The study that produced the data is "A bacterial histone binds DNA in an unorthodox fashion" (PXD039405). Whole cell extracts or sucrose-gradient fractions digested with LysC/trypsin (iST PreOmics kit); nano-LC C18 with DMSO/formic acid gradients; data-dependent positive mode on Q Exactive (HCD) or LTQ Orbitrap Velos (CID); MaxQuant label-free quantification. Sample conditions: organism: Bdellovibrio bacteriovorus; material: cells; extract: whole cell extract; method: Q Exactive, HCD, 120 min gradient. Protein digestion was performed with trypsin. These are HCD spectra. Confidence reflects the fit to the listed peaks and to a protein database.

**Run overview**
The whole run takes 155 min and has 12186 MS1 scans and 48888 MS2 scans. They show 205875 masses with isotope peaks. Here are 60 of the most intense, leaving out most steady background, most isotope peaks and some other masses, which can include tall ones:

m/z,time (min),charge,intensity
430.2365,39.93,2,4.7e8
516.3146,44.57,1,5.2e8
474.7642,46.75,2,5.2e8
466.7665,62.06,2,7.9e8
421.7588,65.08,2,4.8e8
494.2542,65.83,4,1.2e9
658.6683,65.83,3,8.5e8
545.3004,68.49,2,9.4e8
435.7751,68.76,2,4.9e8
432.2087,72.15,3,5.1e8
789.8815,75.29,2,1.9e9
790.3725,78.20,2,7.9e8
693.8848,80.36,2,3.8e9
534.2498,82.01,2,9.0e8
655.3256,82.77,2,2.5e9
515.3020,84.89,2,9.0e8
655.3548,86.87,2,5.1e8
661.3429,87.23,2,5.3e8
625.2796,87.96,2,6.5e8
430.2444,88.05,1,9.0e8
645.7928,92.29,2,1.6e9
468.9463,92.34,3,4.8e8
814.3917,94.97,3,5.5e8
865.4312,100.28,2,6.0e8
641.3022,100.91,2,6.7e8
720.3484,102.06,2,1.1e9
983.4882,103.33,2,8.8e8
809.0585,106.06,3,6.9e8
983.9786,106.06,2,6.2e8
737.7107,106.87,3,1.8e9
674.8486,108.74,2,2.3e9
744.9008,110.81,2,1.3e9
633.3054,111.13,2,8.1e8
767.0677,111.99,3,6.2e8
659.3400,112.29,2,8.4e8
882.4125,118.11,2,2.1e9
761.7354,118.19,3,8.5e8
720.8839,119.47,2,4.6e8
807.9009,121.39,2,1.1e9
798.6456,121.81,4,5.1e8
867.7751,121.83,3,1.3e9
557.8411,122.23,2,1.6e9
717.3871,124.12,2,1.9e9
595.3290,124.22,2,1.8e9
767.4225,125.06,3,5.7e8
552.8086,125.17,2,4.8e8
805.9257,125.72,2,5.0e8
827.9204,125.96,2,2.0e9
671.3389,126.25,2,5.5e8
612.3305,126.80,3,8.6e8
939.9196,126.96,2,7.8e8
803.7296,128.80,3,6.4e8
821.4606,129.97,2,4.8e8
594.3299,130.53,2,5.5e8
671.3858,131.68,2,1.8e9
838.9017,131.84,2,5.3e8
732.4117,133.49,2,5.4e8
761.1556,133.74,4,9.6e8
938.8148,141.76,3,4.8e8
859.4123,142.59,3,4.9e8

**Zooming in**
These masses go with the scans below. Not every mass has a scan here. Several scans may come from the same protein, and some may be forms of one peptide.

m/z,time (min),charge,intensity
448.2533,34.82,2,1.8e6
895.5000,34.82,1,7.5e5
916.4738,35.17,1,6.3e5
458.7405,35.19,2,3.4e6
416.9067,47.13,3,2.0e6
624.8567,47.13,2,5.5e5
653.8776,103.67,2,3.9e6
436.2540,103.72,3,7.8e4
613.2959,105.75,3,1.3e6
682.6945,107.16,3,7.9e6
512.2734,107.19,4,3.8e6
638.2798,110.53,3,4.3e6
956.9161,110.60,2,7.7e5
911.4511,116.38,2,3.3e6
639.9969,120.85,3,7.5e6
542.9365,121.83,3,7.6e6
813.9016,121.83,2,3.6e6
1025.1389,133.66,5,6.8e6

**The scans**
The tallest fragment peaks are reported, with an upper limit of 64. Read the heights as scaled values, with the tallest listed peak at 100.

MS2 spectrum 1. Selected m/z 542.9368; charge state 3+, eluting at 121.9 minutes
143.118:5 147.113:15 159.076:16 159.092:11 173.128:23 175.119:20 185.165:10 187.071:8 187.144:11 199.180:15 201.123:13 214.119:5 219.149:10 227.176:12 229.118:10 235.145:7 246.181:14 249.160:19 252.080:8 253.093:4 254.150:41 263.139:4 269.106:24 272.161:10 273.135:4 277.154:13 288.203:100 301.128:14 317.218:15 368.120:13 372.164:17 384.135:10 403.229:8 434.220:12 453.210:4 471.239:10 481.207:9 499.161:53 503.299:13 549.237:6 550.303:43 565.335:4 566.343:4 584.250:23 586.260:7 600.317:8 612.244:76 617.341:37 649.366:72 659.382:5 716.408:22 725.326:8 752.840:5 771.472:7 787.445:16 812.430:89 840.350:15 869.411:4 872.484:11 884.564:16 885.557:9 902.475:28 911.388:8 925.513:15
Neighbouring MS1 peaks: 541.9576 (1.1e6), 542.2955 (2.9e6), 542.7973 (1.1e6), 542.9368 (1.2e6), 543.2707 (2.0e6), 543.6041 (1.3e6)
Peptide: MHDDLIDAVNWAVK
How sure: almost certain, 99%
Source protein: Dipeptidyl anminopeptidase (Bd2519, Q6MK90)
Peak labels:
b5 612.244
b4 499.161
y5 617.341
y8 902.475
b2 269.106
a5 584.250
y6 716.408
internal NWA 372.164
y7 787.445
y1 147.113
b7 840.350
y3 317.218
y2 246.181
y4 503.299
internal HDD 368.120
immonium W 159.092
b3 384.135
internal HDDL 481.207
b8 911.388
b6 725.326
y5-NH3 600.317

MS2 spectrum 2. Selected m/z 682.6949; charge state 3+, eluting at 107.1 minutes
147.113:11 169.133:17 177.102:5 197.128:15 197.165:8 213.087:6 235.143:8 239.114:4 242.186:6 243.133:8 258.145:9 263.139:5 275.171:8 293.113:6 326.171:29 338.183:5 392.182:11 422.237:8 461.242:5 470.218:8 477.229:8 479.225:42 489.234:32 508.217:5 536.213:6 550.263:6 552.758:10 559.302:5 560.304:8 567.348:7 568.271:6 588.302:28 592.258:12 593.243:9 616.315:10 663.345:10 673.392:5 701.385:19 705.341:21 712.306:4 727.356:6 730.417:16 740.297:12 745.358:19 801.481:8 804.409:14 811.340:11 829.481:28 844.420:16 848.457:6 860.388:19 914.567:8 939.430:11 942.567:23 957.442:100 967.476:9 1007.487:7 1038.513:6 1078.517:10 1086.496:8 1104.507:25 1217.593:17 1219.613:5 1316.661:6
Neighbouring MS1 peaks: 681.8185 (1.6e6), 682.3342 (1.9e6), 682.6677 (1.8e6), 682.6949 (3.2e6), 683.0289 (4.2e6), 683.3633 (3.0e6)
Peptide: KIPVEYVLFPDEGHGFAK
How sure: almost certain, 98%
Source protein: Dipeptidyl anminopeptidase (Bd2519, Q6MK90)
Peak labels:
y9 957.442
y9^2 479.225
internal PVEY 489.234
internal PVE 326.171
internal PVEYV 588.302
b7 829.481
y10 1104.507
b8 942.567
internal PVEYVL 701.385
y8 860.388
y7 745.358
y11 1217.593
internal PV-CO 169.133
b6 730.417
internal PV 197.128
b14-NH3^2 804.409
y1 147.113
internal VEY 392.182
y9-H2O 939.430
y6 616.315
y10^2 552.758
y4 422.237
y9-H2O^2 470.218
b5-H2O^2 275.171
internal YV-CO 235.143
a8 914.567
a7 801.481
y10-H2O 1086.496
b5 567.348
y7-H2O 727.356
b2 242.186
internal PD 213.087
internal PDEGH 536.213
y12 1316.661
internal EY 293.113
y5 559.302
internal YV 263.139
Looks chimeric with: THVETIYYAYVLDSDQK [z=3] - b2 239.114, b3 338.183, y4 477.229, b5 568.271, y5 592.258, y6 705.341, b7 844.420, y8 967.476, b8 1007.487, y9 1038.513, b9 1078.517

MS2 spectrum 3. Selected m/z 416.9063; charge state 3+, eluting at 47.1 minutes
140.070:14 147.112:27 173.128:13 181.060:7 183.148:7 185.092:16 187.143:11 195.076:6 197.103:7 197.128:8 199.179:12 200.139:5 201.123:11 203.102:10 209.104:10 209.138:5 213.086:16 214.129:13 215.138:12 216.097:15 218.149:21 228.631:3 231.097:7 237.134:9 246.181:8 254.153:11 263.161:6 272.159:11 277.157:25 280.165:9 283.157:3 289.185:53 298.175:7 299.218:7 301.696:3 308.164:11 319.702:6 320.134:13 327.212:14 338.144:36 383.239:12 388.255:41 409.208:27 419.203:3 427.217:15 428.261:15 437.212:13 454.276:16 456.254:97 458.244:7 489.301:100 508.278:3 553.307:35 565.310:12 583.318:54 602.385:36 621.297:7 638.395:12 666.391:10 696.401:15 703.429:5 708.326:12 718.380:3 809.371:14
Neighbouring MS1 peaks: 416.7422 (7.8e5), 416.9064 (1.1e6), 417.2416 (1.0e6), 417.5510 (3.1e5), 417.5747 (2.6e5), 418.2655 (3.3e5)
Peptide: GRLEPIEAHVK
How sure: almost certain, 99%
Source protein: Dipeptidyl anminopeptidase (Bd2519, Q6MK90)
Peak labels:
b4 456.254
y5 583.318
internal EAH 338.144
b5 553.307
y1 147.112
b5^2 277.157
y4 454.276
y6 696.401
a4 428.261
b3 327.212
internal EAHV 437.212
internal EAH-H2O 320.134
b2 214.129
y5-H2O 565.310
a6 638.395
y3 383.239
b6 666.391
y2 246.181
b2-NH3 197.103
a3 299.218
b4^2 228.631
y5-H2O^2 283.157
Looks chimeric with: ETITVAAK [z=2] - y2 218.149, b2 231.097, y3 289.185, y4 388.255, y5 489.301, y6 602.385, y7 703.429

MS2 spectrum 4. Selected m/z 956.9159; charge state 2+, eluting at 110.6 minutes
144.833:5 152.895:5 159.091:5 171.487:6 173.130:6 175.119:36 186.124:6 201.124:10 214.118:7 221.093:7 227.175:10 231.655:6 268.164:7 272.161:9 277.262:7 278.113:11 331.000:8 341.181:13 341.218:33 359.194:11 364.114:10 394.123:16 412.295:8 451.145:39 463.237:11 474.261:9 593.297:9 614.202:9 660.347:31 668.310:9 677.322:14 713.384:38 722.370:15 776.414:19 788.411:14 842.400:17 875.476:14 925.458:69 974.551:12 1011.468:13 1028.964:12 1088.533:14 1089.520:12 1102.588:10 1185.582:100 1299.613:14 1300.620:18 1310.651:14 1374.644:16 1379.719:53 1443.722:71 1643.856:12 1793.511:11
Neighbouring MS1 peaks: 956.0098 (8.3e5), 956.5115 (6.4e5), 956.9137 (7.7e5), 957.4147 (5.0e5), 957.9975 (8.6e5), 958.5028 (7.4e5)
Peptide: DDYGYNPYHQWLADR
How sure: almost certain, 99%
Source protein: Dipeptidyl anminopeptidase (Bd2519, Q6MK90)
Peak labels:
y9 1185.582
y7 925.458
b4 451.145
y1 175.119
y5 660.347
y10 13C 1300.620
b3 394.123
y8 1088.533
y10 1299.613
y6 788.411
internal YN 278.113
y7^2 463.237
y9^2 593.297
y4 474.261
b5 614.202
internal YG 221.093
immonium W 159.091

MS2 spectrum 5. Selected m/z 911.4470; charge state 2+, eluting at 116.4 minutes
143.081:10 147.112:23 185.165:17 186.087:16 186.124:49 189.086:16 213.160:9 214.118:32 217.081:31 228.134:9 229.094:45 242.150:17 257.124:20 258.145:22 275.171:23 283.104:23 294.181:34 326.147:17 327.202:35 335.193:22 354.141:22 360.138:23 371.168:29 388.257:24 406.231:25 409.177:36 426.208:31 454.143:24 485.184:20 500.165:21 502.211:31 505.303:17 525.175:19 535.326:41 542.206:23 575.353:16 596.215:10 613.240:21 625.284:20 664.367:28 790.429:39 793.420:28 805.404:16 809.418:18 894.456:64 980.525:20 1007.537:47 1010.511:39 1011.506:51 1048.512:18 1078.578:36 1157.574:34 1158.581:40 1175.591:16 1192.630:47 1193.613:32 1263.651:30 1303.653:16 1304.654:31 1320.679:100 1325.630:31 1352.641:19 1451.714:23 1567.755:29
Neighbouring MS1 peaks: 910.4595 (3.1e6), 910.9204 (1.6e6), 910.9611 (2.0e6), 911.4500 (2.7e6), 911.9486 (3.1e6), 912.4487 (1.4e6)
Peptide: AANNMGANAITEEFLQK
How sure: about even, 50%
Alternatives: AANNMGANALTEEFLQK (about even, 50%)
The I/L forms fit the peaks equally well.
Source protein: Dipeptidyl anminopeptidase (Bd2519, Q6MK90)
Peak labels (best match):
y12 1320.679
y7 894.456
y8 1007.537
y10 1192.630
internal NN 229.094
y4 535.326
y9 1078.578
b5 502.211
y11 1263.651
b4 371.168
y6 793.420
y5 664.367
y3 388.257
internal TEE 360.138
b6-NH3 542.206
y2 275.171
y13 1451.714
y1 147.112
b4-NH3 354.141
y2-NH3 258.145
b7-NH3 613.240
b5-NH3 485.184
b3 257.124
internal LQ 242.150
y10-NH3 1175.591
internal AN 186.087
y12-NH3 1303.653
b2 143.081

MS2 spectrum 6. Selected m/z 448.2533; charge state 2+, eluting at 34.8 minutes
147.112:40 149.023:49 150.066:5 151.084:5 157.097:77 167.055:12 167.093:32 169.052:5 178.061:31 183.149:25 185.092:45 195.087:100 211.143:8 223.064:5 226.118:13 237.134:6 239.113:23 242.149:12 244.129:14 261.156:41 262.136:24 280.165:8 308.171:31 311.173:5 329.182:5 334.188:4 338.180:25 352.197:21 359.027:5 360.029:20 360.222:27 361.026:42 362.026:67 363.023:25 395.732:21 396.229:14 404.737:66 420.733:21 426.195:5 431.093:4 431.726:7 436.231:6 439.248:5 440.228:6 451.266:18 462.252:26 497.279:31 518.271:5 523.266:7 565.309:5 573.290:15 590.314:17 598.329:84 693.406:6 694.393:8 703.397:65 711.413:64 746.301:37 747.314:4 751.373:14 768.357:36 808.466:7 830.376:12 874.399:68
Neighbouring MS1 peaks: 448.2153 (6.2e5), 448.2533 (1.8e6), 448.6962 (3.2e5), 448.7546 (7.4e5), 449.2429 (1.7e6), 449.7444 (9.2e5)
Peptide: SPLTHVNK
How sure: almost certain, 99%
Source protein: Dipeptidyl anminopeptidase (Bd2519, Q6MK90)
Peak labels:
y5 598.329
a2 157.097
y7^2 404.737
y6 711.413
b2 185.092
y2 261.156
y1 147.112
y4 497.279
y3 360.222
internal THV 338.180
internal LTH 352.197
y7-H2O^2 395.732
internal LTHV 451.266
y2-NH3 244.129
y6-NH3 694.393
b3-H2O 280.165
y7 808.466
y6-H2O 693.406
b5-H2O 518.271
prec-H2O^2 439.248
internal LTH-H2O 334.188
Looks chimeric with: GHIQSLDK [z=2] - b2 195.087, b3 308.171, b4 436.231, y4 462.252, y5 590.314, y6 703.397, b7 751.373

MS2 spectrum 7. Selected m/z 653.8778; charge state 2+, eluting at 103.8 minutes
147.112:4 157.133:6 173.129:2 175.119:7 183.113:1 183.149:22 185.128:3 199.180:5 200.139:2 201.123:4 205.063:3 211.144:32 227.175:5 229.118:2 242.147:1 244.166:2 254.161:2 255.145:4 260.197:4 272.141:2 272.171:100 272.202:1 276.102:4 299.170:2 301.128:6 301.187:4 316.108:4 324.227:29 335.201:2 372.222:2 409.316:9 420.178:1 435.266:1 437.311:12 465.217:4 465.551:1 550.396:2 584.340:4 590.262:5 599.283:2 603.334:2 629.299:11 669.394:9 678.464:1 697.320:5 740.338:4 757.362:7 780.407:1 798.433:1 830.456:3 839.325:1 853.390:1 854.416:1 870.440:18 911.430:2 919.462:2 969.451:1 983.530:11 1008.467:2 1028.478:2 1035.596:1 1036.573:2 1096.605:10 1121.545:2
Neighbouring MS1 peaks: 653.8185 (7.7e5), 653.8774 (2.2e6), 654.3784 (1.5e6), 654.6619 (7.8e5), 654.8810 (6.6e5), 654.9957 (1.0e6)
Peptide: PLLILQGANDPR
How sure: almost certain, 99%
Source protein: Dipeptidyl anminopeptidase (Bd2519, Q6MK90)
Peak labels:
y2 272.171
b2 211.144
b3 324.227
a2 183.149
y8 870.440
b4 437.311
y9 983.530
y6 629.299
y10 1096.605
a4 409.316
y1 175.119
y7 757.362
internal LL 227.175
internal LL-CO 199.180
y7-NH3 740.338
y2-NH3 255.145
b5 550.396
internal LQG 299.170
y2-H2O 254.161

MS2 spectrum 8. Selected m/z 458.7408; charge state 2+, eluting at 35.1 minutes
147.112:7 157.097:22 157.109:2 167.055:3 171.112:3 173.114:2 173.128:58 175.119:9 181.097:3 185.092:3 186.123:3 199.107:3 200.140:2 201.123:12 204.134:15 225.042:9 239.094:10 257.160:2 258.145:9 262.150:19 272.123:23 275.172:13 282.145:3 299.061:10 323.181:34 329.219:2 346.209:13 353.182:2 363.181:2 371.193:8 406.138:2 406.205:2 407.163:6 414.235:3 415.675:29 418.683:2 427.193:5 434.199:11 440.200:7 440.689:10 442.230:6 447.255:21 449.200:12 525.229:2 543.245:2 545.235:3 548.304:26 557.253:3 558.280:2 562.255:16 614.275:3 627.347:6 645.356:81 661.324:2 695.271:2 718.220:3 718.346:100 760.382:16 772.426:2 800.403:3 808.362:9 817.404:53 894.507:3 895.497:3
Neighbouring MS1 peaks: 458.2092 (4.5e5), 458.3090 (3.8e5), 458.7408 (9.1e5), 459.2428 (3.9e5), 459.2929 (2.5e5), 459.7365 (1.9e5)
Peptide: VGDPTTAAGK
How sure: almost certain, 99%
Source protein: Dipeptidyl anminopeptidase (Bd2519, Q6MK90)
Peak labels:
y7 645.356
y9 817.404
y7^2 323.181
y6 548.304
b3 272.123
b2 157.097
y5 447.255
y8 760.382
y2 204.134
y4 346.209
y3 275.172
y3-NH3 258.145
internal PTTA 371.193
y1 147.112
internal PTTAA 442.230
y7-H2O 627.347
internal PT 199.107
internal PT-CO 171.112
y2-H2O 186.123
internal PT-H2O 181.097
y3-H2O 257.160

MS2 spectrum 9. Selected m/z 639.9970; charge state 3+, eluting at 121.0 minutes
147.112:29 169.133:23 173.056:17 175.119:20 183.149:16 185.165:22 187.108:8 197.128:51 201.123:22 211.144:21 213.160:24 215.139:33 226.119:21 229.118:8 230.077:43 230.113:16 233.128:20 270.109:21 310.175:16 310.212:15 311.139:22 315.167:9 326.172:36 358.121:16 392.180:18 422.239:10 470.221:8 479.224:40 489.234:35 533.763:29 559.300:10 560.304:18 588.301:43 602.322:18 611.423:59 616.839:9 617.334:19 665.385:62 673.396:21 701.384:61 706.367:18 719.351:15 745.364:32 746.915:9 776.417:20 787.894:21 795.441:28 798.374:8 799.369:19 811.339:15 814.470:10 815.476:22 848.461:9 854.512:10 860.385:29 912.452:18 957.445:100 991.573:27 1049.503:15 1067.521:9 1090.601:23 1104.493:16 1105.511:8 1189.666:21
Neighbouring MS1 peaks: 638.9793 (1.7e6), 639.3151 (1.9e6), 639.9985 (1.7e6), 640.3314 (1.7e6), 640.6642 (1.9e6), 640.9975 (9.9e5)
Compared with scan 2, this peptide measures about 128.09 Da lighter. Shared peaks include that scan's y1, y4, y5, y7, y8, y9 and y9^2. Shifted by that mass: scan 2's b6 to 602.322 (b5 here), b7 to 701.384 (b6 here), b8 to 814.470 (b7 here).
Peptide: IPVEYVLFPDEGHGFAK
How sure: almost certain, 99%
Source protein: Dipeptidyl anminopeptidase (Bd2519, Q6MK90)
Peak labels:
y9 957.445
b6 701.384
internal PVEYV 588.301
y9^2 479.224
internal PVE 326.172
internal PVEY 489.234
y7 745.364
y1 147.112
y8 860.385
y2-NH3 201.123
b2 211.144
b5 602.322
internal VEY 392.180
a2 183.149
b3 310.212
y5 559.300
y4 422.239
b7 814.470
y9-H2O^2 470.221

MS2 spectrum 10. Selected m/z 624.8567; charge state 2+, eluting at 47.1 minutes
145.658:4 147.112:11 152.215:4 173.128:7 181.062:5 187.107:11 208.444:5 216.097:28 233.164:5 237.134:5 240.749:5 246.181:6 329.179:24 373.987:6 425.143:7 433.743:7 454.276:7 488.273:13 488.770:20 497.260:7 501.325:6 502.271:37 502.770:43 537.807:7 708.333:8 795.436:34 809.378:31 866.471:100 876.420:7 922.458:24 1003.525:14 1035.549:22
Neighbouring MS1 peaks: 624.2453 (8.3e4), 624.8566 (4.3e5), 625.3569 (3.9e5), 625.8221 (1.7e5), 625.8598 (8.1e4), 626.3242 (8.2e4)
The same neutral mass as scan 3, at another charge and at about the same time. The peaks in common include scan 3's y1, y2 and y4.
Peptide: GRLEPIEAHVK
How sure: highly likely, 90%
Source protein: Dipeptidyl anminopeptidase (Bd2519, Q6MK90)
Peak labels:
b8 866.471
b9^2 13C 502.770
b9^2 502.271
b7 795.436
b9 1003.525
y1 147.112
b8^2 433.743
y4 454.276
y2 246.181
internal HV 237.134
Looks chimeric with: SQLITSYSHSK [z=2] - b2 216.097, b3 329.179, y6 708.333, y7 809.378, y8 922.458, y9 1035.549

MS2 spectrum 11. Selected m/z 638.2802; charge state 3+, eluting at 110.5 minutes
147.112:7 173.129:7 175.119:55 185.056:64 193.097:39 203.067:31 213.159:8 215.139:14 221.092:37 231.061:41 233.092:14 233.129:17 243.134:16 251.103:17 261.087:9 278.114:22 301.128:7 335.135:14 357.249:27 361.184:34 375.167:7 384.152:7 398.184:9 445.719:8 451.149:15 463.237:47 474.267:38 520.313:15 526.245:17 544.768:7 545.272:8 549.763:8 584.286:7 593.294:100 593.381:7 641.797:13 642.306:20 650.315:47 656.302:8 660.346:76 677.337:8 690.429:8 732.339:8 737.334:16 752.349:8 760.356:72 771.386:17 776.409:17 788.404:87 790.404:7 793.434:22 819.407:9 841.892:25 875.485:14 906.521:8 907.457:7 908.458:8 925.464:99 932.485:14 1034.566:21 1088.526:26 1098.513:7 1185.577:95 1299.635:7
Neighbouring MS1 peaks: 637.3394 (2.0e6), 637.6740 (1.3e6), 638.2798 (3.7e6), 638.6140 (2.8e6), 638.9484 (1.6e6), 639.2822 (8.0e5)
The same neutral mass as scan 4, in a different charge state and at about the same time. Shared peaks include scan 4's y4, y5, y6, y7, y7^2, y8, y9 and y9^2.
Peptide: DDYGYNPYHQWLADR
How sure: almost certain, 99%
Source protein: Dipeptidyl anminopeptidase (Bd2519, Q6MK90)
Peak labels:
y9^2 593.294
y7 925.464
y9 1185.577
y6 788.404
y5 660.346
y12^2 760.356
y1 175.119
y10^2 650.315
y7^2 463.237
b2 231.061
internal YG-CO 193.097
y4 474.267
internal YG 221.092
y3 361.184
a2 203.067
y8 1088.526
y13^2 841.892
internal YN 278.114
internal PYHQ 526.245
b4 451.149
internal GYN 335.135
y10-NH3^2 641.797
internal PYH 398.184
y8^2 13C 545.272
y7-H2O 13C 908.458
internal YNP 375.167
y8^2 544.768
y7-H2O 907.457
internal YGY 384.152
y9-H2O^2 584.286
internal YH 301.128

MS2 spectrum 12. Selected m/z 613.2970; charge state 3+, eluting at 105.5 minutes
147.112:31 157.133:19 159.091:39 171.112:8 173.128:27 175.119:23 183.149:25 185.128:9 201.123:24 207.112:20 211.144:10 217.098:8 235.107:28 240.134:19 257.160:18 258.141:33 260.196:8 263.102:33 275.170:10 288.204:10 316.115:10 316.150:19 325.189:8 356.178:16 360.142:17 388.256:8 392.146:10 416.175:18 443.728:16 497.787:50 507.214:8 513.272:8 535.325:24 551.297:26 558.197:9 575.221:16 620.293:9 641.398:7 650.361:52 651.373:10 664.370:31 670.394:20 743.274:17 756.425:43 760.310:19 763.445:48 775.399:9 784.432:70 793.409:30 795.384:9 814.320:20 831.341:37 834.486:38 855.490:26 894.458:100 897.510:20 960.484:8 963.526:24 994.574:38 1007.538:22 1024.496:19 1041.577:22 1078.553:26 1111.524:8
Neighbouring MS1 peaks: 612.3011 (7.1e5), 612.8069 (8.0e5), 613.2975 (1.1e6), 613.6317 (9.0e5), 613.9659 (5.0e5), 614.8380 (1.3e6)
Peptide: AANNM(+15.99)GANAITEEFLQK
How sure: about even, 50%
Alternatives: AANNM(+15.99)GANALTEEFLQK (about even, 50%)
The I/L forms fit the peaks equally well.
Source protein: Dipeptidyl anminopeptidase (Bd2519, Q6MK90)
Peak labels (best match):
y7 894.458
b9 831.341
y2-NH3 258.141
y5 664.370
y1 147.112
y6 793.409
y4 535.325
y8 1007.538
b9-NH3 814.320
b8 760.310
y2-H2O 257.160
internal TEE 360.142
b8-NH3 743.274
b6 575.221
y2 275.170
y6-H2O 775.399
b6-NH3 558.197
y3 388.256
Looks chimeric with: FDEAIVNYVR [z=2] - y1 175.119, b2 263.102, b3 392.146, y4 551.297, y5 650.361, y6 763.445, y7 834.486, y8 963.526, y9 1078.553

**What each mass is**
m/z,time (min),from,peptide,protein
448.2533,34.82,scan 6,SPLTHVNK,Dipeptidyl anminopeptidase (Q6MK90)
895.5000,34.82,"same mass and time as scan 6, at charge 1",SPLTHVNK,Dipeptidyl anminopeptidase (Q6MK90)
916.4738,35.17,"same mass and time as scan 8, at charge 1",VGDPTTAAGK,Dipeptidyl anminopeptidase (Q6MK90)
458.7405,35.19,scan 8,VGDPTTAAGK,Dipeptidyl anminopeptidase (Q6MK90)
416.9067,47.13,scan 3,GRLEPIEAHVK,Dipeptidyl anminopeptidase (Q6MK90)
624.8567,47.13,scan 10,GRLEPIEAHVK,Dipeptidyl anminopeptidase (Q6MK90)
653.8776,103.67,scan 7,PLLILQGANDPR,Dipeptidyl anminopeptidase (Q6MK90)
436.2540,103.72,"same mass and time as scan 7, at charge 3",PLLILQGANDPR,Dipeptidyl anminopeptidase (Q6MK90)
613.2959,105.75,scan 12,AANNM(+15.99)GANAITEEFLQK (I or L uncertain),Dipeptidyl anminopeptidase (Q6MK90)
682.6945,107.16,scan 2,KIPVEYVLFPDEGHGFAK,Dipeptidyl anminopeptidase (Q6MK90)
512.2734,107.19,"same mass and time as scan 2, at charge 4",KIPVEYVLFPDEGHGFAK,Dipeptidyl anminopeptidase (Q6MK90)
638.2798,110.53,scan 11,DDYGYNPYHQWLADR,Dipeptidyl anminopeptidase (Q6MK90)
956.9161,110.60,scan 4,DDYGYNPYHQWLADR,Dipeptidyl anminopeptidase (Q6MK90)
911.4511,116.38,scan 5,AANNMGANAITEEFLQK (I or L uncertain),Dipeptidyl anminopeptidase (Q6MK90)
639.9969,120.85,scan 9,IPVEYVLFPDEGHGFAK,Dipeptidyl anminopeptidase (Q6MK90)
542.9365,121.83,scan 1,MHDDLIDAVNWAVK,Dipeptidyl anminopeptidase (Q6MK90)
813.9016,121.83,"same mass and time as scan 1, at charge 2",MHDDLIDAVNWAVK,Dipeptidyl anminopeptidase (Q6MK90)
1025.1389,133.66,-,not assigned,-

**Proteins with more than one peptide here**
- Scans 1, 2, 3, 4, 5, 6, 7, 8, 9, 10, 11 and 12: 9 peptides of Dipeptidyl anminopeptidase (Bd2519, Q6MK90). These scans cover residues 421-435, 466-479, 545-554, 561-568, 572-583, 600-634 and 638-648 of its 659 residues.